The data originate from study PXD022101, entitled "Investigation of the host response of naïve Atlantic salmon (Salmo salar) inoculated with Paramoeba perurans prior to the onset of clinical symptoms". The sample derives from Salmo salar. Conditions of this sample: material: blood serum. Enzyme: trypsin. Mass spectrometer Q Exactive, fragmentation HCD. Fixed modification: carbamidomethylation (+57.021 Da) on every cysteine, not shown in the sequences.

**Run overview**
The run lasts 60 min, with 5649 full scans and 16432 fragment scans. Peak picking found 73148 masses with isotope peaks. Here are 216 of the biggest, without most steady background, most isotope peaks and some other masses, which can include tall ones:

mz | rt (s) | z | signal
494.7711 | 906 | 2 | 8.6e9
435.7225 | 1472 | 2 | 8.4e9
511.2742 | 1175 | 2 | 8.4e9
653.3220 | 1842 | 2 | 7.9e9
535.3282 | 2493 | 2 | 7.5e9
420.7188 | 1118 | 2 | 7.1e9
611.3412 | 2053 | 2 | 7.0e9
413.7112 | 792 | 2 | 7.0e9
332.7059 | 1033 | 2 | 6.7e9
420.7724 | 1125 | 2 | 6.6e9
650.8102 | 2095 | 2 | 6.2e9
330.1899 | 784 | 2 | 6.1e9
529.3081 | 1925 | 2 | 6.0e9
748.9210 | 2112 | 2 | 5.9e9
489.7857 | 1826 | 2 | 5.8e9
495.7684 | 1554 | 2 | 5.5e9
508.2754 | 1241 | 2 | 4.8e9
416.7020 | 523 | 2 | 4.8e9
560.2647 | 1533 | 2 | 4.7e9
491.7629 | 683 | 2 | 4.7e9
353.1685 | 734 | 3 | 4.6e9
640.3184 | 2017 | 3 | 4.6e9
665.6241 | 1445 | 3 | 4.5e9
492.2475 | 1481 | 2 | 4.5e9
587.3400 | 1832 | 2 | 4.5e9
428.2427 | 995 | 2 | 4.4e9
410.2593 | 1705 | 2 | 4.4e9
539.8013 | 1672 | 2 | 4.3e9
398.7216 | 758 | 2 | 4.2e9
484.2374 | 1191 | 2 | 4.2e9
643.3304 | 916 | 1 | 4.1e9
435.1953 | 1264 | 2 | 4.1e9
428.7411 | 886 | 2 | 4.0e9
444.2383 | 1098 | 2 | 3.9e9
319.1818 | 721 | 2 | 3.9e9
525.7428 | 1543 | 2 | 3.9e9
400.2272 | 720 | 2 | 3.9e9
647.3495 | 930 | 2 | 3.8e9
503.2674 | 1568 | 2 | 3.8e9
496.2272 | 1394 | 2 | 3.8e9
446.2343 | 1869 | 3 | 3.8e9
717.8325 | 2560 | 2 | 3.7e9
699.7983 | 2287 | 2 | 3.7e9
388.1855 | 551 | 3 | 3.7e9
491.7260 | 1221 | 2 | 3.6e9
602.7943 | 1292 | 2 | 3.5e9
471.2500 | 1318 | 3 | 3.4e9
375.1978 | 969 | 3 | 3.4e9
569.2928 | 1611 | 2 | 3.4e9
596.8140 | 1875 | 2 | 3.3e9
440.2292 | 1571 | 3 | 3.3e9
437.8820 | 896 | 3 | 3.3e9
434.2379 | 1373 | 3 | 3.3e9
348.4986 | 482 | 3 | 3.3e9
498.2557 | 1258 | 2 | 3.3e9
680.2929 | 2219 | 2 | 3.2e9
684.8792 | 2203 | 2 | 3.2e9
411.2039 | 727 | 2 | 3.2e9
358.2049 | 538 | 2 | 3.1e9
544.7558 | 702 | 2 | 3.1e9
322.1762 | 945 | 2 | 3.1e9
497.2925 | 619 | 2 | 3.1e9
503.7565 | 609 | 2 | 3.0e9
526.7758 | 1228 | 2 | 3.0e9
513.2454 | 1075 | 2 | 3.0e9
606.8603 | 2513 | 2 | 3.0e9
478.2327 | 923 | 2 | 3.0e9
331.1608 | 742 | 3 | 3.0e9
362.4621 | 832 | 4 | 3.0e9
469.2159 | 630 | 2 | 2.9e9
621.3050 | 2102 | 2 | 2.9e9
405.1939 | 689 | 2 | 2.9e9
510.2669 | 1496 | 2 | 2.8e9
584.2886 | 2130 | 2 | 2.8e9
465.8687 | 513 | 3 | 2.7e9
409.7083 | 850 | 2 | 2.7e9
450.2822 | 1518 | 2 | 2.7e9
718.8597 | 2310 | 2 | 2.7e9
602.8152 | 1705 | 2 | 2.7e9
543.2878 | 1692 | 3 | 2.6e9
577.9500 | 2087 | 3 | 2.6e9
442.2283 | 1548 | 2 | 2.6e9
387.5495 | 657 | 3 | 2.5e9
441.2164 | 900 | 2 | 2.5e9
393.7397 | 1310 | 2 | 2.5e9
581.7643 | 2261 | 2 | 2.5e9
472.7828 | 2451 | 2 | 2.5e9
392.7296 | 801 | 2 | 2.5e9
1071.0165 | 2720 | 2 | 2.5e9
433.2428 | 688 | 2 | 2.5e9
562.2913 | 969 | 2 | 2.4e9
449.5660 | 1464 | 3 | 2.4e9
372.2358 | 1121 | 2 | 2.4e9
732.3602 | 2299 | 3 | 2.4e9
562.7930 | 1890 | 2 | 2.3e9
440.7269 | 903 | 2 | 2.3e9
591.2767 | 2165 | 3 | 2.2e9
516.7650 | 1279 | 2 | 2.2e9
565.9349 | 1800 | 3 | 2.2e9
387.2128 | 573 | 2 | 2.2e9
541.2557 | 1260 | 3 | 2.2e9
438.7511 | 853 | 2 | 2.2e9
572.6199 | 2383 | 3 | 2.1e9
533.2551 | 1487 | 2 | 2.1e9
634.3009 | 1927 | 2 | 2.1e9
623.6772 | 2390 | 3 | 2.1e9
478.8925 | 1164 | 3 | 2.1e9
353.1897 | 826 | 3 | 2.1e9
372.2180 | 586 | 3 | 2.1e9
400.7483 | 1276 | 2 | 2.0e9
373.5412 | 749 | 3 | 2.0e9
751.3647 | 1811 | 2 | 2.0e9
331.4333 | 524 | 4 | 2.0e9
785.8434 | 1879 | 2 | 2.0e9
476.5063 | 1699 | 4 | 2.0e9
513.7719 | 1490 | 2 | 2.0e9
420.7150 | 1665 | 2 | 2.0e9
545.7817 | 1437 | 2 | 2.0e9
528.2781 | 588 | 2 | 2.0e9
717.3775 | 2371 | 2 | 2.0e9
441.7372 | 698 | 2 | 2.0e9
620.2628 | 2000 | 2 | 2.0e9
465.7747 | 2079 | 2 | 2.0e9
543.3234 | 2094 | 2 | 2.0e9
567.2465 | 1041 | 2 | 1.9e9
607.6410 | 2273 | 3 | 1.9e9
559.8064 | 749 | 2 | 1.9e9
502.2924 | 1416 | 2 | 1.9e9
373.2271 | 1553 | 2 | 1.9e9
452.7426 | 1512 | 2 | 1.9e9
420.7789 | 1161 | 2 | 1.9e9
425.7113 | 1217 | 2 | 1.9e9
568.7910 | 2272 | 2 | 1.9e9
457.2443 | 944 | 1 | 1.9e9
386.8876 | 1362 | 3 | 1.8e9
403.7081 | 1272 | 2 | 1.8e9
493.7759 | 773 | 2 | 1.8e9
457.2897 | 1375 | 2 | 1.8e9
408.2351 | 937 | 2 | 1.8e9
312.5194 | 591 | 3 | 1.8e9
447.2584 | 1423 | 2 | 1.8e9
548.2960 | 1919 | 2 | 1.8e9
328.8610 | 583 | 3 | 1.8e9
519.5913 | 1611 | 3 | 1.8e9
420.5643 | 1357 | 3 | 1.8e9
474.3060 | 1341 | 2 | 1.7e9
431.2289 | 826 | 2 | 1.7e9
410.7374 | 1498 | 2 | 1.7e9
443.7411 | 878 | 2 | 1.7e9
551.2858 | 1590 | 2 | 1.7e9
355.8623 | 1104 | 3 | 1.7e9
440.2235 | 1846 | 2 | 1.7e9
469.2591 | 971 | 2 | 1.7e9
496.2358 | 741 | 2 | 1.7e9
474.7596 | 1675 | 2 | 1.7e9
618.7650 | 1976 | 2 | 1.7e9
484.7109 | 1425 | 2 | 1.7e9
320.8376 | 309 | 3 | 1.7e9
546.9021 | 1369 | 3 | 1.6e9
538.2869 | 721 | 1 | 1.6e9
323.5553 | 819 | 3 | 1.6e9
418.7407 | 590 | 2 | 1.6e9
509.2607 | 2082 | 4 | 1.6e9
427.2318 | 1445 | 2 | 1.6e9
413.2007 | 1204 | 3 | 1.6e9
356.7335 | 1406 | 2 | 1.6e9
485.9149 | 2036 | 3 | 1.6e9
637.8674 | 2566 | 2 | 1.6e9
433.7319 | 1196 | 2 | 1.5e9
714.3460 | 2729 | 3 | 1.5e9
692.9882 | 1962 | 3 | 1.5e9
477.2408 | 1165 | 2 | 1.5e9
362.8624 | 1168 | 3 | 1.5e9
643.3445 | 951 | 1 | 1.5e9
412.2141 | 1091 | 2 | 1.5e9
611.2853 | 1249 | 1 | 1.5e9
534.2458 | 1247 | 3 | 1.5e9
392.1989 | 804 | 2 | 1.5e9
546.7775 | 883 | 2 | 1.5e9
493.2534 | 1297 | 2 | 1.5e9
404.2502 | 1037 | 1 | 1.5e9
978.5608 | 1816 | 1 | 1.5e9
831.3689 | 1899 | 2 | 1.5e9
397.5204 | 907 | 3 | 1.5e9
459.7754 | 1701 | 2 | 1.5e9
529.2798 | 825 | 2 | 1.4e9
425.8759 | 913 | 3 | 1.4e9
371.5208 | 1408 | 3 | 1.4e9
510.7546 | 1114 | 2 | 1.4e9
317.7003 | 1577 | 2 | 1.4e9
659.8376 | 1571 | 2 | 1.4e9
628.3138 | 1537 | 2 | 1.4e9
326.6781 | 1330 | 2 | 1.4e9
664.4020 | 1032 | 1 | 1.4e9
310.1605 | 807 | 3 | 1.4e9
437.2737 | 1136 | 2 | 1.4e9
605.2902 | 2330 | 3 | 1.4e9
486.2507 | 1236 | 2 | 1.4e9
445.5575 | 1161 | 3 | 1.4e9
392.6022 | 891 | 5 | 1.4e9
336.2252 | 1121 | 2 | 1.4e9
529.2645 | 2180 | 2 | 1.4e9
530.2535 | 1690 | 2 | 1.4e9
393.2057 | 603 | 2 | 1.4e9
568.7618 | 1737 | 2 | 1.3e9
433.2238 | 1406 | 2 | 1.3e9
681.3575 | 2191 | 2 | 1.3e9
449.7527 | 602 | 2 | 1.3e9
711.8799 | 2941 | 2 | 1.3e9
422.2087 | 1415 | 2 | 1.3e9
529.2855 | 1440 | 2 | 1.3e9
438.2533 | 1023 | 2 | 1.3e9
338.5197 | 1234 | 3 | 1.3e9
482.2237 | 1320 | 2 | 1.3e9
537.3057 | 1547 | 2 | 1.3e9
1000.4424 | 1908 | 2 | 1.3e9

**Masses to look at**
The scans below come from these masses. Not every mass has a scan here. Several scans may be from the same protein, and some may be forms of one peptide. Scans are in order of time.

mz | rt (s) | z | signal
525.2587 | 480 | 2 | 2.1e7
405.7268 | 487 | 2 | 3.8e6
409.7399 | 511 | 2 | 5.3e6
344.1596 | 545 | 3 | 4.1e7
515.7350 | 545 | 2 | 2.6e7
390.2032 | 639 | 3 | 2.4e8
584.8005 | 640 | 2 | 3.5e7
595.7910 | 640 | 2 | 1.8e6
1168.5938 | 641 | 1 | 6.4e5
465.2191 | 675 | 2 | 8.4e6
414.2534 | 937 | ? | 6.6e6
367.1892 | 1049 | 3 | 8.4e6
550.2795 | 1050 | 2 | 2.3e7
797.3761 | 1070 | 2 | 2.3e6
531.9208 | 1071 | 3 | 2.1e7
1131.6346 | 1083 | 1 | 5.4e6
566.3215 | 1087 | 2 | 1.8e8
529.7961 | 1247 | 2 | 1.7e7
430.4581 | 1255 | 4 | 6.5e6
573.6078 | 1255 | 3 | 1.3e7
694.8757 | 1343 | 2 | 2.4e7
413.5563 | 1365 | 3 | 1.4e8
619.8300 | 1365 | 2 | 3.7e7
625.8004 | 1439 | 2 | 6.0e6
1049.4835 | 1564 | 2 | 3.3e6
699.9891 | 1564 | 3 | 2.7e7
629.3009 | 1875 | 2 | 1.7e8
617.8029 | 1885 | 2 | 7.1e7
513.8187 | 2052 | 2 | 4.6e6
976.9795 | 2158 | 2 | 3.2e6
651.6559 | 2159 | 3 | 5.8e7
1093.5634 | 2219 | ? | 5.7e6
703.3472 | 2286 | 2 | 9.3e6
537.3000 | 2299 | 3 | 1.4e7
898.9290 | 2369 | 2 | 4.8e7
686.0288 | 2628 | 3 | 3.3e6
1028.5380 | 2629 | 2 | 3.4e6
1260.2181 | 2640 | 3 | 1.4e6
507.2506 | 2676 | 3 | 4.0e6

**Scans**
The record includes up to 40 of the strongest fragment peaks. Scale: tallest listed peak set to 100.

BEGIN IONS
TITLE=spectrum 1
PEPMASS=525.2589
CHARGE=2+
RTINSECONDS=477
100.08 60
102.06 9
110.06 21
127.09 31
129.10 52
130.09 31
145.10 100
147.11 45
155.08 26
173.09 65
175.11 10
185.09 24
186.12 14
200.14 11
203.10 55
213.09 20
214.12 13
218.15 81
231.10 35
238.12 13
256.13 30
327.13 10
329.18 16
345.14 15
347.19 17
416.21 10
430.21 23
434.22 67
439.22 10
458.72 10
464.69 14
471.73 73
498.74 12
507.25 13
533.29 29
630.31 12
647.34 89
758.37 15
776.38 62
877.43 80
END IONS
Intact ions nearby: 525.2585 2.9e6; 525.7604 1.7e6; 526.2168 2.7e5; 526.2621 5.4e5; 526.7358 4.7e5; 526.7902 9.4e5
Explained peaks: {"147.11": "y1 +K", "218.15": "y2 +A", "347.19": "y3 +E", "434.22": "y4 +S", "533.29": "y5 +V", "647.34": "y6 +N", "776.38": "y7 +E", "877.43": "y8 +T", "439.22": "y8 2+", "173.09": "b2 +AT", "129.10": "y1-H2O", "130.09": "y1-NH3", "200.14": "y2-H2O", "329.18": "y3-H2O", "416.21": "y4-H2O", "630.31": "y6-NH3", "758.37": "y7-H2O", "430.21": "y8-H2O 2+", "155.08": "b2-H2O", "256.13": "b3-H2O", "145.10": "a2", "175.11": "int TT-CO", "185.09": "int TT-H2O", "186.12": "int NV-CO", "203.10": "int TT", "213.09": "int TE-H2O", "214.12": "int NV", "231.10": "int TE", "327.13": "int TEN-H2O", "345.14": "int TEN", "102.06": "immonium E"}
Best hit: ATTENVSEAK
ID confidence: confident

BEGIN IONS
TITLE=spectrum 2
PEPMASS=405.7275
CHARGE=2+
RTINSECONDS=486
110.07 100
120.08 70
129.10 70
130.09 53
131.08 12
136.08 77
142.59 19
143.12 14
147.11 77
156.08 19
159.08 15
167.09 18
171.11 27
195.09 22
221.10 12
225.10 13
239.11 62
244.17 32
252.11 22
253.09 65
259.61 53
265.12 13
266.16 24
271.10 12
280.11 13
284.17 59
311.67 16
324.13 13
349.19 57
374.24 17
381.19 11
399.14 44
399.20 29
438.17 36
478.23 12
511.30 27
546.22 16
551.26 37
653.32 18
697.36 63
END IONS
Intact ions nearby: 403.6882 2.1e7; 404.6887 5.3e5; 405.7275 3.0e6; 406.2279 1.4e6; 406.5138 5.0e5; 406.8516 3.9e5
Explained peaks: {"147.11": "y1 +K", "374.24": "y3 +NI", "511.30": "y4 +H", "697.36": "y6 +GE", "349.19": "y6 2+", "171.11": "b2 +LG", "551.26": "b5 +EHN", "129.10": "y1-H2O", "130.09": "y1-NH3", "311.67": "y5-H2O 2+", "143.12": "a2", "324.13": "int GEH", "438.17": "int GEHN", "110.07": "immonium H"}
Best hit: LGEHNIK
ID confidence: confident

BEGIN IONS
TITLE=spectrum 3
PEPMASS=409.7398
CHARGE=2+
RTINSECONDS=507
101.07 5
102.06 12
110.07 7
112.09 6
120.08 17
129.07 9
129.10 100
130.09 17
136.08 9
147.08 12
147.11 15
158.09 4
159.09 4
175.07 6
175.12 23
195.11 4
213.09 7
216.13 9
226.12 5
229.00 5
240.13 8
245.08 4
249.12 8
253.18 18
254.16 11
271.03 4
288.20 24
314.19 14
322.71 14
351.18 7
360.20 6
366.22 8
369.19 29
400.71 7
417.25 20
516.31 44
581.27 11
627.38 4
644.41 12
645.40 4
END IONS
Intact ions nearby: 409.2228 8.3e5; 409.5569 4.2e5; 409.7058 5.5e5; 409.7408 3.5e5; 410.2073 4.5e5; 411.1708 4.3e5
Explained peaks: {"175.12": "y1 +R", "288.20": "y2 +L", "417.25": "y3 +E", "516.31": "y4 +V", "644.41": "y5 +K", "322.71": "y5 2+", "366.22": "y6 2+ +S", "175.07": "b2 +SS", "158.09": "y1-NH3", "314.19": "y5-NH3 2+", "147.08": "a2", "102.06": "immonium E", "112.09": "immonium R-NH3"}
Best hit: SSKVELR
ID confidence: confident

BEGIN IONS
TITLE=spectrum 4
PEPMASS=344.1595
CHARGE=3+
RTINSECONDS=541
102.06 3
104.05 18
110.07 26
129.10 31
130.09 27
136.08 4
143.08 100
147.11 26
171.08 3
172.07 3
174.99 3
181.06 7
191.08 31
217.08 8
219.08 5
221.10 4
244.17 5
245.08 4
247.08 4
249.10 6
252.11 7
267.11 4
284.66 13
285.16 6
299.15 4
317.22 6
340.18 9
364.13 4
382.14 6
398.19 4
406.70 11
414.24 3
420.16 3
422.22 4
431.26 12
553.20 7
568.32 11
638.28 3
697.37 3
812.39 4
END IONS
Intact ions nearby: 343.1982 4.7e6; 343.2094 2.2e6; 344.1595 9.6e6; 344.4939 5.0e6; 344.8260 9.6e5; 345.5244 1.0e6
Explained peaks: {"147.11": "y1 +K", "317.22": "y3 +GL", "431.26": "y4 +N", "568.32": "y5 +H", "284.66": "y5 2+", "697.37": "y6 +E", "812.39": "y7 +D", "406.70": "y7 2+", "219.08": "b2 +SM", "129.10": "y1-H2O", "130.09": "y1-NH3", "414.24": "y4-NH3", "340.18": "y6-H2O 2+", "398.19": "y7-NH3 2+", "191.08": "a2", "172.07": "int NG", "217.08": "int DE-CO", "245.08": "int DE", "247.08": "int MD", "249.10": "int EH-H2O", "252.11": "int HN", "267.11": "int EH", "364.13": "int DEH-H2O", "382.14": "int DEH", "422.22": "int HNGL", "102.06": "immonium E", "104.05": "immonium M", "110.07": "immonium H"}
Best hit: SMDEHNGLK
ID confidence: confident

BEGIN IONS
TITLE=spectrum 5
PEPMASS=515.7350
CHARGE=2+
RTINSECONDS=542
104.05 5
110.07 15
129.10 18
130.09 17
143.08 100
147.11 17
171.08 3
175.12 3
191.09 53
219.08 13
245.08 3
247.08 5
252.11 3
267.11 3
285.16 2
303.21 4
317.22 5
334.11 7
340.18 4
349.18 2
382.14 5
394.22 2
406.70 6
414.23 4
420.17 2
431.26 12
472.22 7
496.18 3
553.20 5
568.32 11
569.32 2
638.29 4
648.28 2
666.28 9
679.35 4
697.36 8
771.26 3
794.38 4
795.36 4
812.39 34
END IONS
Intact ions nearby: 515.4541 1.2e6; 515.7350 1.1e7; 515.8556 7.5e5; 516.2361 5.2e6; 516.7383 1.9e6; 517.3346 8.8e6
The same neutral mass as scan 4, at another charge and at about the same time. The peaks in common include that scan's b2, y1, y3, y4, y5, y6, y7 and y7 2+.
Explained peaks: {"147.11": "y1 +K", "317.22": "y3 +GL", "431.26": "y4 +N", "568.32": "y5 +H", "697.36": "y6 +E", "349.18": "y6 2+", "812.39": "y7 +D", "406.70": "y7 2+", "472.22": "y8 2+ +M", "219.08": "b2 +SM", "334.11": "b3 +D", "129.10": "y1-H2O", "130.09": "y1-NH3", "414.23": "y4-NH3", "679.35": "y6-H2O", "340.18": "y6-H2O 2+", "794.38": "y7-H2O", "795.36": "y7-NH3", "191.09": "a2", "245.08": "int DE", "247.08": "int MD", "252.11": "int HN", "267.11": "int EH", "285.16": "int NGL", "382.14": "int DEH", "496.18": "int DEHN", "104.05": "immonium M", "110.07": "immonium H"}
Best hit: SMDEHNGLK
ID confidence: confident

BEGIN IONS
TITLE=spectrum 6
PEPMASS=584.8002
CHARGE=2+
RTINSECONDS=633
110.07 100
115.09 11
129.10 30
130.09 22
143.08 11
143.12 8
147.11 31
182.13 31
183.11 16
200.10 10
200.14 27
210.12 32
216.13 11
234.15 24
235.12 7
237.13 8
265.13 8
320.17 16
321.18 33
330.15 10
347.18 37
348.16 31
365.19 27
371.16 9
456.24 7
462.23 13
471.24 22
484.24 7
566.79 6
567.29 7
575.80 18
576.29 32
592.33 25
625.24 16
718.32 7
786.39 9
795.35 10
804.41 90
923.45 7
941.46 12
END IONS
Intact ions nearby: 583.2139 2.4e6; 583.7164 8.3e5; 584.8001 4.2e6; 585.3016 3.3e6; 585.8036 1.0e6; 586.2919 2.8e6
Explained peaks: {"147.11": "y1 +K", "234.15": "y2 +S", "321.18": "y3 +S", "592.33": "y6 +TGI", "804.41": "y8 +PD", "941.46": "y9 +H", "471.24": "y9 2+", "365.19": "b3 +QVH", "129.10": "y1-H2O", "130.09": "y1-NH3", "216.13": "y2-H2O", "786.39": "y8-H2O", "923.45": "y9-H2O", "462.23": "y9-H2O 2+", "210.12": "b2-H2O", "347.18": "b3-H2O", "348.16": "b3-NH3", "718.32": "b7-NH3", "200.14": "a2", "575.80": "precursor-H2O 2+", "576.29": "precursor-NH3 2+", "235.12": "int HP", "237.13": "int VH", "371.16": "int PDTG", "484.24": "int PDTGI", "110.07": "immonium H"}
Best hit: QVHPDTGISSK
ID confidence: confident

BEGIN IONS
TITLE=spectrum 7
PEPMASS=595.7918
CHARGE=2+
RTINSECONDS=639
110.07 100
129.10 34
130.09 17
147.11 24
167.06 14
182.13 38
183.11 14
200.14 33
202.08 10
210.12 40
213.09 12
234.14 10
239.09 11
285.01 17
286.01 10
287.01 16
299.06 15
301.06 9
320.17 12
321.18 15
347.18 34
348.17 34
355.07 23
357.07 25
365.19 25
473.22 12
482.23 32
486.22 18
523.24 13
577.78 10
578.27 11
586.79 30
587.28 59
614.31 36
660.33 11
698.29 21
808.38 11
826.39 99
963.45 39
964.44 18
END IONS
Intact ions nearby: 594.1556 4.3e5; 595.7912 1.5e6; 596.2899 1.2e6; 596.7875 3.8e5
Against scan 6, this peptide measures about 21.98 Da heavier. Recurring here: scan 6's b3, y1, y2 and y3. Moved by the same mass, divided by the ion's charge: that scan's y8 to 826.39, y9 to 963.45, y9 2+ to 482.23.
Explained peaks: {"147.11": "y1 +K", "234.14": "y2 +S", "321.18": "y3 +S", "826.39": "y8", "963.45": "y9 +H", "482.23": "y9 2+", "365.19": "b3 +QVH", "129.10": "y1-H2O", "130.09": "y1-NH3", "808.38": "y8-H2O", "473.22": "y9-H2O 2+", "210.12": "b2-H2O", "347.18": "b3-H2O", "348.17": "b3-NH3", "200.14": "a2", "586.79": "precursor-H2O 2+", "587.28": "precursor-NH3 2+", "110.07": "immonium H"}
Best hit: QVHPDTGISSK + a sodium ion in place of a proton (+21.982 Da) (site open)
ID confidence: fairly confident

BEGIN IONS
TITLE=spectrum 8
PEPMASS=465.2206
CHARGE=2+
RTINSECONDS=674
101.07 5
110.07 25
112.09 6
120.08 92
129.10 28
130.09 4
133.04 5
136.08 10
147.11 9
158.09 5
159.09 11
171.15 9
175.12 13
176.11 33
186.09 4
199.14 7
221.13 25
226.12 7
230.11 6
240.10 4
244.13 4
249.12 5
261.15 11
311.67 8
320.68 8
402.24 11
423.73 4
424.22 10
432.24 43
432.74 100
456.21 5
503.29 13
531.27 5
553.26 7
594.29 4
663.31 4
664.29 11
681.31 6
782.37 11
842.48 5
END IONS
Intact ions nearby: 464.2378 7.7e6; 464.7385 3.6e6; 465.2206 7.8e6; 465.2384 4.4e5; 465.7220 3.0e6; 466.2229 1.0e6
Explained peaks: {"147.11": "y1 +K", "261.15": "y2 +N", "424.22": "y3 +Y", "553.26": "y4 +E", "681.31": "y5 +Q", "782.37": "y6 +T", "249.12": "b2 +FT", "129.10": "y1-H2O", "130.09": "y1-NH3", "244.13": "y2-NH3", "663.31": "y5-H2O", "664.29": "y5-NH3", "221.13": "a2", "456.21": "precursor-H2O 2+", "101.07": "immonium Q", "120.08": "immonium F", "136.08": "immonium Y"}
Best hit: FTQEYNK
ID confidence: confident

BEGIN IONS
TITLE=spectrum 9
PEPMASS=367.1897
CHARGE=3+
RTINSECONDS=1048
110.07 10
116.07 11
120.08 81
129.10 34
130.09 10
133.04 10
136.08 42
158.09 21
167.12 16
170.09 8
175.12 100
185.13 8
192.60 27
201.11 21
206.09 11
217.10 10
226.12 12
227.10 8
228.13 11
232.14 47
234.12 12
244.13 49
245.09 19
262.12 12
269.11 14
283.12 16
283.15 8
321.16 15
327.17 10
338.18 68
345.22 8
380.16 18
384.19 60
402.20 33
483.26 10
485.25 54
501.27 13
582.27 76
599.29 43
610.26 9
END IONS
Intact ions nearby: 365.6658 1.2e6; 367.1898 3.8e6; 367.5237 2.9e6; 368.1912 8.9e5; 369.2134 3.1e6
Explained peaks: {"175.12": "y1 +R", "338.18": "y2 +Y", "485.25": "y3 +F", "599.29": "y4 +N", "244.13": "b2 +KD", "402.20": "b4 +GT", "501.27": "b5 +V", "158.09": "y1-NH3", "321.16": "y2-NH3", "582.27": "y4-NH3", "226.12": "b2-H2O", "227.10": "b2-NH3", "384.19": "b4-H2O", "192.60": "b4-H2O 2+", "483.26": "b5-H2O", "234.12": "int NF-CO", "262.12": "int NF", "120.08": "immonium F", "136.08": "immonium Y"}
Best hit: KDGTVNFYR
ID confidence: confident

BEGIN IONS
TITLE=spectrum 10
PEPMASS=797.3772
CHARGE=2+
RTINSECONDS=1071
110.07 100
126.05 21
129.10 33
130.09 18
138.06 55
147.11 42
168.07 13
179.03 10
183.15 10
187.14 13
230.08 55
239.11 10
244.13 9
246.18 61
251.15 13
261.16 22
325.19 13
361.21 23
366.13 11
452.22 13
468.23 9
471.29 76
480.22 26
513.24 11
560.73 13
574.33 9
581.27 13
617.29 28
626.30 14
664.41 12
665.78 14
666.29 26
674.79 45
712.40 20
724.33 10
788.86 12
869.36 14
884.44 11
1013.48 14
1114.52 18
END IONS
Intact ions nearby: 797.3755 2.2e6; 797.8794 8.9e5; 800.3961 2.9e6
Explained peaks: {"147.11": "y1 +K", "246.18": "y2 +V", "361.21": "y3 +D", "712.40": "y6 +HTL", "884.44": "y8 +GD", "1013.48": "y9 +E", "1114.52": "y10 +T", "626.30": "y11 2+ +H", "230.08": "b2 +DN", "480.22": "b4 +LH", "581.27": "b5 +T", "560.73": "b10 2+", "674.79": "b12 2+ +LD", "724.33": "b13 2+ +V", "129.10": "y1-H2O", "130.09": "y1-NH3", "617.29": "y11-H2O 2+", "665.78": "b12-H2O 2+", "452.22": "a4", "788.86": "precursor-NH3 2+", "239.11": "int HT", "251.15": "int LH", "110.07": "immonium H"}
Best hit: DNLHTEGDHTLDVK
ID confidence: confident

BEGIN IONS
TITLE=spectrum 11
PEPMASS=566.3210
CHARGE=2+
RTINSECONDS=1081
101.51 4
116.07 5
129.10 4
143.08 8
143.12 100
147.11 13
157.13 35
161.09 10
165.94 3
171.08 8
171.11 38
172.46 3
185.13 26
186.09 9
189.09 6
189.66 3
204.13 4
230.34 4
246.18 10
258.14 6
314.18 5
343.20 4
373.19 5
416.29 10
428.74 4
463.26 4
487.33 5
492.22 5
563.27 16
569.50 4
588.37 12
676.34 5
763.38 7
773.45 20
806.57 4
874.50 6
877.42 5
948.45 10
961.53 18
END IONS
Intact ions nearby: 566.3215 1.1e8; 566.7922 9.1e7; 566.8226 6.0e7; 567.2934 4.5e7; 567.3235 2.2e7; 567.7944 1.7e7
Explained peaks: {"147.11": "y1 +K", "246.18": "y2 +V", "416.29": "y4 +GL", "487.33": "y5 +A", "588.37": "y6 +T", "773.45": "y8 +GQ", "874.50": "y9 +T", "961.53": "y10 +S", "171.11": "b2 +AV", "258.14": "b3 +S", "129.10": "y1-H2O", "143.12": "a2", "161.09": "int ST-CO", "171.08": "int ST-H2O", "186.09": "int GQ", "189.09": "int ST", "343.20": "int TAGL"}
Best hit: AVSTGQTAGLVK
ID confidence: confident

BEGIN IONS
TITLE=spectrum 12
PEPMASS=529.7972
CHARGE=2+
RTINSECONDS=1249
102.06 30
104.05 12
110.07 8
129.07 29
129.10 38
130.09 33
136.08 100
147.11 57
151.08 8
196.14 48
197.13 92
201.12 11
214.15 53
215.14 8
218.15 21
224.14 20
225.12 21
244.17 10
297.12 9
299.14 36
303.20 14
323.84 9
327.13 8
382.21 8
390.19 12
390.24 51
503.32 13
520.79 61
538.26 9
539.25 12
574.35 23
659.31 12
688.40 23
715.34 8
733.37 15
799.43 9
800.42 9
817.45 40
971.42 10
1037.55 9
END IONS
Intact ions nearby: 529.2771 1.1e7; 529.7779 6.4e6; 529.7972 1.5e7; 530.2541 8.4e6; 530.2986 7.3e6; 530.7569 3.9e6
Explained peaks: {"147.11": "y1 +K", "303.20": "y3 +GV", "390.24": "y4 +S", "503.32": "y5 +I", "574.35": "y6 +A", "688.40": "y7 +N", "817.45": "y8 +E", "129.10": "y1-H2O", "130.09": "y1-NH3", "799.43": "y8-H2O", "800.42": "y8-NH3", "224.14": "b2-H2O", "225.12": "b2-NH3", "538.26": "b5-H2O", "539.25": "b5-NH3", "214.15": "a2", "520.79": "precursor-H2O 2+", "201.12": "int IS", "102.06": "immonium E"}
Best hit: QIENAISGVK
ID confidence: confident

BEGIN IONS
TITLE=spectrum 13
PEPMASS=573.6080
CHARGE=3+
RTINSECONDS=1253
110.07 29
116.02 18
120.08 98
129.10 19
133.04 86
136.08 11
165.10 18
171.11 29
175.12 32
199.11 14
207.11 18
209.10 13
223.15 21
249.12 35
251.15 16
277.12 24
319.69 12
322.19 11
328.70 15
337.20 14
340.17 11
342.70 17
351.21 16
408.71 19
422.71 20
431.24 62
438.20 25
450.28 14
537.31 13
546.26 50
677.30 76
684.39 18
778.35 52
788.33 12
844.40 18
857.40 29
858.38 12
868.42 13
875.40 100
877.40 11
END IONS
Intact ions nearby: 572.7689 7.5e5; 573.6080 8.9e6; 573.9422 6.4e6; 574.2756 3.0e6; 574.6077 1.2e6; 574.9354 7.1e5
Explained peaks: {"175.12": "y1 +R", "431.24": "y3 +QQ", "546.26": "y4 +D", "677.30": "y5 +M", "778.35": "y6 +T", "875.40": "y7 +P", "438.20": "y7 2+", "337.20": "b3 +KAH", "450.28": "b4 +I", "537.31": "b5 +S", "684.39": "b6 +F", "342.70": "b6 2+", "422.71": "b7 2+ +C", "857.40": "y7-H2O", "858.38": "y7-NH3", "171.11": "int PT-CO", "199.11": "int PT", "209.10": "int AH", "223.15": "int HI-CO", "251.15": "int HI", "322.19": "int AHI", "110.07": "immonium H", "120.08": "immonium F", "133.04": "immonium C(cam)"}
Best hit: KAHISFCPTMDQQR
ID confidence: confident

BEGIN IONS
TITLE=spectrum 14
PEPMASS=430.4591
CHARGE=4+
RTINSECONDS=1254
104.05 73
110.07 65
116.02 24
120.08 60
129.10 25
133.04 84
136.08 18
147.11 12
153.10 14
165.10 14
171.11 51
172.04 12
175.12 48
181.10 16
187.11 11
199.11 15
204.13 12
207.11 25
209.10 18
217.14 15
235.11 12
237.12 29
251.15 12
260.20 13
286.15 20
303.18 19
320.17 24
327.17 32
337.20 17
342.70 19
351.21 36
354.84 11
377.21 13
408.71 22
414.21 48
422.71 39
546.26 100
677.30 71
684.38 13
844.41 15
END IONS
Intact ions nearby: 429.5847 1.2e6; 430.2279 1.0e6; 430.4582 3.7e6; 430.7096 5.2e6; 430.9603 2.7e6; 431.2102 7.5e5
Same neutral mass as scan 13, in a different charge state and at about the same time. The peaks in common include that scan's b3, b6, b6 2+, b7 2+, y1, y4 and y5.
Explained peaks: {"175.12": "y1 +R", "303.18": "y2 +Q", "546.26": "y4 +DQ", "677.30": "y5 +M", "337.20": "b3 +KAH", "684.38": "b6 +ISF", "342.70": "b6 2+", "844.41": "b7 +C", "422.71": "b7 2+", "286.15": "y2-NH3", "414.21": "y3-NH3", "320.17": "b3-NH3", "171.11": "int PT-CO", "181.10": "int PT-H2O", "199.11": "int PT", "209.10": "int AH", "251.15": "int HI", "104.05": "immonium M", "110.07": "immonium H", "120.08": "immonium F", "133.04": "immonium C(cam)"}
Best hit: KAHISFCPTMDQQR
ID confidence: confident

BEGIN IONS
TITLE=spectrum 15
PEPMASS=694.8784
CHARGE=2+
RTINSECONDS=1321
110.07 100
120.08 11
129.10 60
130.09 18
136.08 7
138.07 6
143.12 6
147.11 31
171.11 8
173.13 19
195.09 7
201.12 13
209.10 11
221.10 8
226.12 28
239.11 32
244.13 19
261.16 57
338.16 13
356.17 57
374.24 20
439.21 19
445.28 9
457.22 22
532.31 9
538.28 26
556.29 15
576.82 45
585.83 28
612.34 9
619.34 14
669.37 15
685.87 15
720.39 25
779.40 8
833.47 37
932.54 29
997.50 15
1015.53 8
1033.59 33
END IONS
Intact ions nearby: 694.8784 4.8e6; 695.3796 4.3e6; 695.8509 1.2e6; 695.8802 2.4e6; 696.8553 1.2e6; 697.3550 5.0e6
Explained peaks: {"147.11": "y1 +K", "261.16": "y2 +N", "374.24": "y3 +L", "445.28": "y4 +A", "532.31": "y5 +S", "619.34": "y6 +S", "720.39": "y7 +T", "833.47": "y8 +I", "932.54": "y9 +V", "1033.59": "y10 +T", "585.83": "y11 2+ +H", "356.17": "b3 +FAH", "457.22": "b4 +T", "556.29": "b5 +V", "669.37": "b6 +I", "129.10": "y1-H2O", "130.09": "y1-NH3", "244.13": "y2-NH3", "576.82": "y11-H2O 2+", "612.34": "y12-H2O 2+", "338.16": "b3-H2O", "439.21": "b4-H2O", "538.28": "b5-H2O", "997.50": "b10-H2O", "685.87": "precursor-H2O 2+", "173.13": "int TV-CO", "201.12": "int TV", "209.10": "int AH", "221.10": "int HT-H2O", "239.11": "int HT", "110.07": "immonium H", "120.08": "immonium F"}
Best hit: FAHTVITSSALNK
ID confidence: confident

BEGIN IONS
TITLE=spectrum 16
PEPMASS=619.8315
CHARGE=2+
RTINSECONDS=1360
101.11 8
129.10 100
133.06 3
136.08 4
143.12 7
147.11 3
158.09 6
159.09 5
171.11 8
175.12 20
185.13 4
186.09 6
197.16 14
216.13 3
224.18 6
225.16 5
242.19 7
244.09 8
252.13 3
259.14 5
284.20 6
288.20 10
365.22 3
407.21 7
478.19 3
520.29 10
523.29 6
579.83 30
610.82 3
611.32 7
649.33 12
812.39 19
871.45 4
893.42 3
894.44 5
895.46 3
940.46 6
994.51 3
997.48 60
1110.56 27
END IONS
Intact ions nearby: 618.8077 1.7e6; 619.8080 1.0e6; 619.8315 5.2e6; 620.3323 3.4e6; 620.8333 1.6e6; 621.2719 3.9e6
Explained peaks: {"175.12": "y1 +R", "407.21": "y3 +MT", "520.29": "y4 +I", "649.33": "y5 +E", "812.39": "y6 +Y", "940.46": "y7 +Q", "997.48": "y8 +G", "1110.56": "y9 +L", "242.19": "b2 +KL", "158.09": "y1-NH3", "259.14": "y2-NH3", "224.18": "b2-H2O", "225.16": "b2-NH3", "101.11": "a1", "610.82": "precursor-H2O 2+", "611.32": "precursor-NH3 2+", "143.12": "int LG-CO", "171.11": "int LG", "186.09": "int GQ", "478.19": "int GQYE", "136.08": "immonium Y"}
Best hit: KLGQYEIMTR
ID confidence: confident

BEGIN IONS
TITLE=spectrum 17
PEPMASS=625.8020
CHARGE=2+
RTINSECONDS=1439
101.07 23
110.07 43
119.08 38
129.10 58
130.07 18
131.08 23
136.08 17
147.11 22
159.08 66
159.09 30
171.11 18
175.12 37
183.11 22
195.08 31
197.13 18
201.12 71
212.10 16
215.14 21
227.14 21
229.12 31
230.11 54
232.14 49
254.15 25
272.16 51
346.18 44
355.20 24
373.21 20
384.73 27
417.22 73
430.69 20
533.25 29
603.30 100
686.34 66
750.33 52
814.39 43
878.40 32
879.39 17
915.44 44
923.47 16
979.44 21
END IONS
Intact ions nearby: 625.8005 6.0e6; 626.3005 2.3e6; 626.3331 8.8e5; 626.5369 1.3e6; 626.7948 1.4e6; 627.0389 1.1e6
Explained peaks: {"175.12": "y1 +R", "232.14": "y2 +G", "346.18": "y3 +N", "417.22": "y4 +A", "603.30": "y5 +W", "750.33": "y6 +M(+15.99)", "878.40": "y7 +Q", "979.44": "y8 +T", "159.08": "b2 +TG", "272.16": "b3 +L", "373.21": "b4 +T", "686.34": "y6-CH4SO", "814.39": "y7-CH4SO", "915.44": "y8-CH4SO", "254.15": "b3-H2O", "355.20": "b4-H2O", "131.08": "a2", "171.11": "int GL", "197.13": "int LT-H2O", "212.10": "int TQ-H2O", "215.14": "int LT", "230.11": "int TQ", "101.07": "immonium Q", "159.09": "immonium W"}
Best hit: TGLTQM(+15.99)WANGR
ID confidence: confident

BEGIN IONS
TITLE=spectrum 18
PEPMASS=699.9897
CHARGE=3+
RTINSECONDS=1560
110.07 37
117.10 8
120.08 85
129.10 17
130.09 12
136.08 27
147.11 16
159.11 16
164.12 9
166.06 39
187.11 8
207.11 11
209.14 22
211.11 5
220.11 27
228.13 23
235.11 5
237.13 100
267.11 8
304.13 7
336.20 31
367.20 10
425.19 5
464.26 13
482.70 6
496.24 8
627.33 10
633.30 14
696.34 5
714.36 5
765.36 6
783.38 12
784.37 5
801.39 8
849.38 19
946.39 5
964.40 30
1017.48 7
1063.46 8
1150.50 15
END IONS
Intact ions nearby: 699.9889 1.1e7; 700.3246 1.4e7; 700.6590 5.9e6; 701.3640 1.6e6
Explained peaks: {"147.11": "y1 +K", "367.20": "y3 +GY", "496.24": "y4 +E", "633.30": "y5 +H", "849.38": "y7 +SE", "425.19": "y7 2+", "964.40": "y8 +D", "482.70": "y8 2+", "1063.46": "y9 +V", "1150.50": "y10 +S", "237.13": "b2 +VH", "336.20": "b3 +V", "464.26": "b4 +Q", "627.33": "b5 +Y", "714.36": "b6 +S", "801.39": "b7 +S", "129.10": "y1-H2O", "130.09": "y1-NH3", "946.39": "y8-H2O", "696.34": "b6-H2O", "783.38": "b7-H2O", "1017.48": "b9-H2O", "209.14": "a2", "159.11": "int SV-CO", "187.11": "int SV", "207.11": "int SF-CO", "228.13": "int VQ", "235.11": "int SF", "267.11": "int EH", "110.07": "immonium H", "120.08": "immonium F", "136.08": "immonium Y"}
Best hit: VHVQYSSFSVDSEHEGYK
ID confidence: confident

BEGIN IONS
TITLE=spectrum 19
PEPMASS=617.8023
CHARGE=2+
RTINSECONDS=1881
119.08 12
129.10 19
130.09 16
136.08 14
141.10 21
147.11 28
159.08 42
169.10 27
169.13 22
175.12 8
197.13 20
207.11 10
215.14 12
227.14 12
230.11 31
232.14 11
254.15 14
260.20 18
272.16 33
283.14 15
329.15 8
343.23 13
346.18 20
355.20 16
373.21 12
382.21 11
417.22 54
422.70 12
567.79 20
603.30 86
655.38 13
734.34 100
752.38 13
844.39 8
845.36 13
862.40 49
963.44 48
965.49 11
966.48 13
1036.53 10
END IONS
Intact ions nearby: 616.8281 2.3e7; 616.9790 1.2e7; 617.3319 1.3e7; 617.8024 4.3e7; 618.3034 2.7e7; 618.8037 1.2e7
Against scan 17, the neutral mass is about 16.00 Da lighter. Shared peaks include scan 17's b2, b3, b4, y1, y2, y3, y4 and y5. Shifted by that mass: that scan's y6 to 734.34, y7 to 862.40, y8 to 963.44.
Explained peaks: {"175.12": "y1 +R", "232.14": "y2 +G", "346.18": "y3 +N", "417.22": "y4 +A", "603.30": "y5 +W", "734.34": "y6 +M", "862.40": "y7 +Q", "963.44": "y8 +T", "159.08": "b2 +TG", "272.16": "b3 +L", "373.21": "b4 +T", "329.15": "y3-NH3", "845.36": "y7-NH3", "254.15": "b3-H2O", "355.20": "b4-H2O", "215.14": "int LT", "230.11": "int TQ"}
Best hit: TGLTQMWANGR
ID confidence: confident
Apparently also in the isolation window: VPANVESFEIK [z=2] - y1 147.11, b2 197.13, y2 260.20, b4 382.21, y6 752.38, y8 965.49, y9 1036.53

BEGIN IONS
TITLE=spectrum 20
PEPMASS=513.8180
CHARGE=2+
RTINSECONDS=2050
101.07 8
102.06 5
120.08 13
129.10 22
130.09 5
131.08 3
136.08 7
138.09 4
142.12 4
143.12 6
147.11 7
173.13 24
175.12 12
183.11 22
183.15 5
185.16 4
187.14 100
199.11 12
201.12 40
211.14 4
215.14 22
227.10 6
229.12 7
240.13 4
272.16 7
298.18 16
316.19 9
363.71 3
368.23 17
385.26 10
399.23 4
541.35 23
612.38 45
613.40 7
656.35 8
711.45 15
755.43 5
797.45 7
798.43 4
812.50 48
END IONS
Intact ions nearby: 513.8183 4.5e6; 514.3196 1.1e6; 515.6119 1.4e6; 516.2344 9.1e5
Explained peaks: {"175.12": "y1 +R", "385.26": "y3 +PI", "541.35": "y5 +GV", "612.38": "y6 +A", "711.45": "y7 +V", "812.50": "y8 +T", "215.14": "b2 +TI", "316.19": "b3 +T", "368.23": "y3-NH3", "298.18": "b3-H2O", "187.14": "a2", "173.13": "int TV-CO", "183.11": "int TV-H2O", "183.15": "int PI-CO", "201.12": "int TV", "211.14": "int PI", "272.16": "int TVA"}
Best hit: TITVAGVPIR
ID confidence: confident

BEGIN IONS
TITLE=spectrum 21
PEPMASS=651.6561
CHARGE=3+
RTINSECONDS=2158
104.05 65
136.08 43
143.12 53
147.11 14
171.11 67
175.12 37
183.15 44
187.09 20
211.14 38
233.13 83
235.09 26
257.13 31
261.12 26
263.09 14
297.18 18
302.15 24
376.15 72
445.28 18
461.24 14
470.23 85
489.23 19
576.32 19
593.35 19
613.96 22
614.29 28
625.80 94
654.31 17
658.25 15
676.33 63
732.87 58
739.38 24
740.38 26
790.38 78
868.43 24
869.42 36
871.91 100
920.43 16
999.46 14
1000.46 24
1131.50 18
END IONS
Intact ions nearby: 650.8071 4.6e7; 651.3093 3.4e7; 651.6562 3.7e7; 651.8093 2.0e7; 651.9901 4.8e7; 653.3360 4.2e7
Explained peaks: {"175.12": "y1 +R", "593.35": "y4 +VYR", "297.18": "y4 2+", "470.23": "y7 2+ +CAD", "625.80": "y10 2+ +PVD", "676.33": "y11 2+ +T", "732.87": "y12 2+ +I", "790.38": "y13 2+ +D", "871.91": "y14 2+ +Y", "920.43": "y15 2+ +P", "613.96": "y15 3+", "211.14": "b2 +LP", "489.23": "b4 +YD", "576.32": "y4-NH3", "183.15": "a2", "461.24": "a4", "233.13": "int PY-CO", "261.12": "int PY", "376.15": "int PYD", "658.25": "int PVDCAD", "136.08": "immonium Y"}
Best hit: LPYDITPVDCADVYRR
ID confidence: confident

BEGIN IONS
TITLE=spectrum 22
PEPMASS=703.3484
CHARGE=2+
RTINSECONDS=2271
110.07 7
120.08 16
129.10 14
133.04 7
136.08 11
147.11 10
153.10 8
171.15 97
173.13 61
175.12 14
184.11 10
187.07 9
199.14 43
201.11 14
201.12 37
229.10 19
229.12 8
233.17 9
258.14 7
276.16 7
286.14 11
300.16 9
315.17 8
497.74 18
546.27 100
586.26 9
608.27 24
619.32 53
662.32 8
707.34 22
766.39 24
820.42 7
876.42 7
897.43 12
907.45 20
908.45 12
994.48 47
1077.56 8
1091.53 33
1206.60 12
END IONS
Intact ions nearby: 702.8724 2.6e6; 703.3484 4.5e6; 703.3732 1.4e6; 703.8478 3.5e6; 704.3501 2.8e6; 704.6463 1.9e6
Explained peaks: {"175.12": "y1 +R", "619.32": "y5", "766.39": "y6 +F", "897.43": "y7 +M", "994.48": "y8 +P", "497.74": "y8 2+", "1091.53": "y9 +P", "546.27": "y9 2+", "201.12": "b2 +SL", "315.17": "b3 +N", "173.13": "a2", "201.11": "int PM-CO", "229.10": "int PM", "120.08": "immonium F", "136.08": "immonium Y"}
Best hit: SLNPPMFPSPYR
ID confidence: confident

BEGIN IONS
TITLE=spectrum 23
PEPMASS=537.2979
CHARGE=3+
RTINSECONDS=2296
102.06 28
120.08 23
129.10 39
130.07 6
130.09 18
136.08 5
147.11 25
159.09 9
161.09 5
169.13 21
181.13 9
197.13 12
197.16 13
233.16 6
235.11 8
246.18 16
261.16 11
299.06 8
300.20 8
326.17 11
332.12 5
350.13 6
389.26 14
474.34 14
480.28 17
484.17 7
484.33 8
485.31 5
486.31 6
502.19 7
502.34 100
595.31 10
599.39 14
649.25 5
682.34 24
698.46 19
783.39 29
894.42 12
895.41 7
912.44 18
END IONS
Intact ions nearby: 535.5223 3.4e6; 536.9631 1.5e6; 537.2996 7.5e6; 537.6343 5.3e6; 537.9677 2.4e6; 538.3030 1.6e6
Explained peaks: {"147.11": "y1 +K", "246.18": "y2 +V", "197.13": "y3 2+ +F", "480.28": "y4 +S", "595.31": "y5 +D", "682.34": "y6 +S", "783.39": "y7 +T", "912.44": "y8 +E", "389.26": "b3 +KFI", "502.34": "b4 +I", "599.39": "b5 +P", "300.20": "b5 2+", "698.46": "b6 +V", "129.10": "y1-H2O", "130.09": "y1-NH3", "894.42": "y8-H2O", "895.41": "y8-NH3", "484.33": "b4-H2O", "485.31": "b4-NH3", "474.34": "a4", "233.16": "int FI-CO", "235.11": "int SF", "261.16": "int FI", "326.17": "int PVE", "332.12": "int DSF-H2O", "350.13": "int DSF", "102.06": "immonium E", "120.08": "immonium F"}
Best hit: KFIIPVETSDSFVK
ID confidence: confident

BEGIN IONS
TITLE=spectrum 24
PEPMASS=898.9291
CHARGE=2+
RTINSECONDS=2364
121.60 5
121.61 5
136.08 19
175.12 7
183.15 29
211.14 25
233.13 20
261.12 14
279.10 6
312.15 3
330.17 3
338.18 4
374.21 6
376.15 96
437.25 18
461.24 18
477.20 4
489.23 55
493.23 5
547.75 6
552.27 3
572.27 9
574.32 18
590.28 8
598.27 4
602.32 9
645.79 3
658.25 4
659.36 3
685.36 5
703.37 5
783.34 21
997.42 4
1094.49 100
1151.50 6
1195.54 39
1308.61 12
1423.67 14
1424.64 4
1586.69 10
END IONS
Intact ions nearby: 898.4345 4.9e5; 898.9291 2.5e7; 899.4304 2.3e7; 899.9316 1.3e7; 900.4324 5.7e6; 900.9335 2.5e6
Compared with scan 21, this peptide measures about 156.10 Da lighter. Shared peaks include that scan's b2, b4 and y1. Moved by the same mass, divided by the ion's charge: scan 21's y4 to 437.25 (y3 here), y10 2+ to 547.75 (y9 2+ here), y11 2+ to 598.27 (y10 2+ here).
Explained peaks: {"175.12": "y1 +R", "338.18": "y2 +Y", "437.25": "y3 +V", "552.27": "y4 +D", "783.34": "y6 +CA", "1094.49": "y9 +PVD", "547.75": "y9 2+", "1195.54": "y10 +T", "598.27": "y10 2+", "1308.61": "y11 +I", "211.14": "b2 +LP", "374.21": "b3 +Y", "489.23": "b4 +D", "602.32": "b5 +I", "703.37": "b6 +T", "685.36": "b6-H2O", "183.15": "a2", "461.24": "a4", "574.32": "a5", "233.13": "int PY-CO", "261.12": "int PY", "279.10": "int YD", "312.15": "int PVD", "330.17": "int DIT", "376.15": "int PYD", "493.23": "int YDIT", "590.28": "int PYDIT", "658.25": "int PVDCAD", "136.08": "immonium Y"}
Best hit: LPYDITPVDCADVYR
ID confidence: confident

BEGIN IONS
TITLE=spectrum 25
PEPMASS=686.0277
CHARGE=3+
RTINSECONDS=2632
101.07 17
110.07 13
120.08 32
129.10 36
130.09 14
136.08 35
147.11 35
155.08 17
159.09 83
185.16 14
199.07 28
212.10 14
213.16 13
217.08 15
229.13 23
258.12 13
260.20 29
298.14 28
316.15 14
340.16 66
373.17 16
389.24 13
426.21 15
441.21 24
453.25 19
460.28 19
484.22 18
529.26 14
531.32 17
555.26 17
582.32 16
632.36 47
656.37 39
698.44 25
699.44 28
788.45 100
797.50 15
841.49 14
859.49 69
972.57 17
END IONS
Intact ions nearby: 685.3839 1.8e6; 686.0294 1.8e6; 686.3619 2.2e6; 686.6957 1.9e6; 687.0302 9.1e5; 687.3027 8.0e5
Explained peaks: {"147.11": "y1 +K", "260.20": "y2 +I", "389.24": "y3 +E", "460.28": "y4 +A", "531.32": "y5 +A", "632.36": "y6 +T", "788.45": "y8 +GV", "859.49": "y9 +A", "972.57": "y10 +L", "656.37": "y14 2+", "217.08": "b2 +ES", "316.15": "b3 +V", "129.10": "y1-H2O", "130.09": "y1-NH3", "841.49": "y9-H2O", "199.07": "b2-H2O", "298.14": "b3-H2O", "484.22": "b4-H2O", "555.26": "b5-H2O", "155.08": "int PG", "212.10": "int PGG", "258.12": "int WA", "340.16": "int PGGQ", "373.17": "int TAAE", "453.25": "int PGGQL", "101.07": "immonium Q", "159.09": "immonium W"}
Best hit: ESVWAATPGGQLAGVTAAEIK
ID confidence: confident

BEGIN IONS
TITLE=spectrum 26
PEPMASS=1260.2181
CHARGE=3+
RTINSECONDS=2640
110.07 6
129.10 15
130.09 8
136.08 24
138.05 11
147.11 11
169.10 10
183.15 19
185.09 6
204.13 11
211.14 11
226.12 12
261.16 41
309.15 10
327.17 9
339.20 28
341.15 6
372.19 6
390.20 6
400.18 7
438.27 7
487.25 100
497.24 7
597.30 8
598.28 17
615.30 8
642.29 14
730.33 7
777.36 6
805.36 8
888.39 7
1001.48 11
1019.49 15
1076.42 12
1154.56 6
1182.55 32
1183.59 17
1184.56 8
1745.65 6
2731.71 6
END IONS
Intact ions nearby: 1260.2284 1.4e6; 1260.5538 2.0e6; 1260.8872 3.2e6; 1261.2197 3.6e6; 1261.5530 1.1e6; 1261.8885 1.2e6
Explained peaks: {"147.11": "y1 +K", "204.13": "y2 +G", "261.16": "y3 +G", "390.20": "y4 +E", "487.25": "y5 +P", "615.30": "y6 +Q", "730.33": "y7 +D", "1076.42": "y10 +GCE", "642.29": "b7", "805.36": "b8 +Y", "1019.49": "b10 +TI", "1182.55": "b11 +Y", "129.10": "y1-H2O", "130.09": "y1-NH3", "372.19": "y4-H2O", "597.30": "y6-H2O", "598.28": "y6-NH3", "888.39": "b9-H2O", "1001.48": "b10-H2O", "777.36": "a8", "1154.56": "a11", "169.10": "int PA", "183.15": "int PI-CO", "185.09": "int SP", "211.14": "int PI", "226.12": "int QP", "327.17": "int PAGT", "339.20": "int PIQ", "341.15": "int DQP", "438.27": "int PIQV", "110.07": "immonium H", "136.08": "immonium Y"}
Best hit: GFGHSGVYTIYPAGTTSPIQVYCDMGCEDQPEGGK
ID confidence: fairly confident

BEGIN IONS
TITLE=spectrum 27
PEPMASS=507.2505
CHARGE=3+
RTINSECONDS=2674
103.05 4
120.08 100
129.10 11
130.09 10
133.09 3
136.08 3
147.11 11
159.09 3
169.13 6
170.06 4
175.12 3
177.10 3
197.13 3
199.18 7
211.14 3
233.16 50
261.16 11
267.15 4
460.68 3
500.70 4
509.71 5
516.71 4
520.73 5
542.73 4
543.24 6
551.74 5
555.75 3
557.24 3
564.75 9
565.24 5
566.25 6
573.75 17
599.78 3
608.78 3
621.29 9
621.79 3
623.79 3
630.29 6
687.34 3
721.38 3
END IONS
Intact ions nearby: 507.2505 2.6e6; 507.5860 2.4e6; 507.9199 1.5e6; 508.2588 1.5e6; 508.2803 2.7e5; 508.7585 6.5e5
Explained peaks: {"147.11": "y1 +K", "197.13": "y3 2+ +FV", "573.75": "y10 2+", "630.29": "y11 2+ +I", "261.16": "b2 +FI", "129.10": "y1-H2O", "130.09": "y1-NH3", "516.71": "y9-NH3 2+", "564.75": "y10-H2O 2+", "565.24": "y10-NH3 2+", "621.29": "y11-H2O 2+", "621.79": "y11-NH3 2+", "233.16": "a2", "211.14": "int IP", "120.08": "immonium F"}
Best hit: FIIPVETSDSFVK + a calcium ion in place of two protons (+37.947 Da) (site open)
ID confidence: doubtful

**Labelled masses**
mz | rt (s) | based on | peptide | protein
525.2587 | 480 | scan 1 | ATTENVSEAK | Inter-alpha-trypsin inhibitor heavy chain H3 (A0A1S3LD30)
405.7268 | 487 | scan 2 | LGEHNIK | Trypsin-1 (P35031)
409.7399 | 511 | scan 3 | SSKVELR | Saxitoxin and tetrodotoxin-binding protein 1 (A0A1S3SU51)
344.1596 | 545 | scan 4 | SMDEHNGLK | MFAP4
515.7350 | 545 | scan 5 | SMDEHNGLK | MFAP4
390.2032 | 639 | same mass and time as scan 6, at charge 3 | QVHPDTGISSK | Histone H2B (A0ABM3CL84)
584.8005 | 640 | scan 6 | QVHPDTGISSK | Histone H2B (A0ABM3CL84)
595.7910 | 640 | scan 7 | QVHPDTGISSK plus a sodium ion in place of a proton (+21.982 Da), site not determined | Histone H2B (A0ABM3CL84)
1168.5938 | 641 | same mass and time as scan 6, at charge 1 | QVHPDTGISSK | Histone H2B (A0ABM3CL84)
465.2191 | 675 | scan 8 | FTQEYNK | CLUS
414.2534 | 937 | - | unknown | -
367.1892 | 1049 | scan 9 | KDGTVNFYR | MFAP4
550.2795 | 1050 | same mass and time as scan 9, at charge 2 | KDGTVNFYR | MFAP4
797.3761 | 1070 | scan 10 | DNLHTEGDHTLDVK | PROF2
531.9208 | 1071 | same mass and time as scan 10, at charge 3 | DNLHTEGDHTLDVK | PROF2
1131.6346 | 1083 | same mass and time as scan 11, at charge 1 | AVSTGQTAGLVK | Inter-alpha-trypsin inhibitor heavy chain H3 (A0A1S3LD30)
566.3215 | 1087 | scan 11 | AVSTGQTAGLVK | Inter-alpha-trypsin inhibitor heavy chain H3 (A0A1S3LD30)
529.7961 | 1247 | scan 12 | QIENAISGVK | CLUS
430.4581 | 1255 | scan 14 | KAHISFCPTMDQQR | Inter-alpha-trypsin inhibitor heavy chain H3 (A0A1S3LD30)
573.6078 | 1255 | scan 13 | KAHISFCPTMDQQR | Inter-alpha-trypsin inhibitor heavy chain H3 (A0A1S3LD30)
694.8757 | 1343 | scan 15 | FAHTVITSSALNK | Inter-alpha-trypsin inhibitor heavy chain H3 (A0A1S3LD30)
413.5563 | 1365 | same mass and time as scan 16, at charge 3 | KLGQYEIMTR | Inter-alpha-trypsin inhibitor heavy chain H3 (A0A1S3LD30)
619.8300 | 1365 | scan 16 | KLGQYEIMTR | Inter-alpha-trypsin inhibitor heavy chain H3 (A0A1S3LD30)
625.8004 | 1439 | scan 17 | TGLTQM(+15.99)WANGR | CRP
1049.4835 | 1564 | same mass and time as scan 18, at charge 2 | VHVQYSSFSVDSEHEGYK | MFAP4
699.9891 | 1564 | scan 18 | VHVQYSSFSVDSEHEGYK | MFAP4
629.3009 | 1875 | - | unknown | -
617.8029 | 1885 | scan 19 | TGLTQMWANGR | CRP
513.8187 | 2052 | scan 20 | TITVAGVPIR | Saxitoxin and tetrodotoxin-binding protein 1 (A0A1S3SU51)
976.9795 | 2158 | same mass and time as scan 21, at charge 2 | LPYDITPVDCADVYRR | MFAP4
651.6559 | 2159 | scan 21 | LPYDITPVDCADVYRR | MFAP4
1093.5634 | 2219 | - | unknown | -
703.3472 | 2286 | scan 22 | SLNPPMFPSPYR | CLUS
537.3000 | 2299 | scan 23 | KFIIPVETSDSFVK | CRP
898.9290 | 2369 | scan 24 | LPYDITPVDCADVYR | MFAP4
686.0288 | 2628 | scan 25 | ESVWAATPGGQLAGVTAAEIK | PROF2
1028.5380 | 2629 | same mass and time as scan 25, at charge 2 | ESVWAATPGGQLAGVTAAEIK | PROF2
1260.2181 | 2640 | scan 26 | GFGHSGVYTIYPAGTTSPIQVYCDMGCEDQPEGGK | MFAP4
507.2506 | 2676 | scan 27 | FIIPVETSDSFVK plus a calcium ion in place of two protons (+37.947 Da), site not determined (only a guess) | CRP, if the peptide is right

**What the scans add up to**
- Scans 1, 11, 13, 14, 15 and 16: 5 peptides of Inter-alpha-trypsin inhibitor heavy chain H3 (LOC106565822, A0A1S3LD30). These scans cover residues 68-80, 128-139, 173-182, 230-243 and 349-358 of its 909 residues.
- Scans 3 and 20: 2 peptides of Saxitoxin and tetrodotoxin-binding protein 1 (LOC106611802, A0A1S3SU51). These scans cover residues 74-80 and 143-152 of its 207 residues.
- Scans 4, 5, 9, 18, 21, 24 and 26: 6 peptides of Microfibril-associated glycoprotein 4 (MFAP4, B5XCK0). These scans cover residues 18-68, 76-84, 130-147 and 161-169 of its 240 residues.
- Scans 8, 12 and 22: 3 peptides of Clusterin (CLUS, C0H9Y2). These scans cover residues 43-52, 201-212 and 356-362 of its 468 residues.
- Scans 10 and 25: 2 peptides of Profilin (PROF2, B5X5I8). These scans cover residues 31-51 and 78-91 of its 143 residues.
- Scans 17, 19 and 23: 2 peptides of Pentraxin family member (CRP, B5X672). These scans cover residues 32-45 and 127-137 of its 231 residues. Scan 27 may belong here too.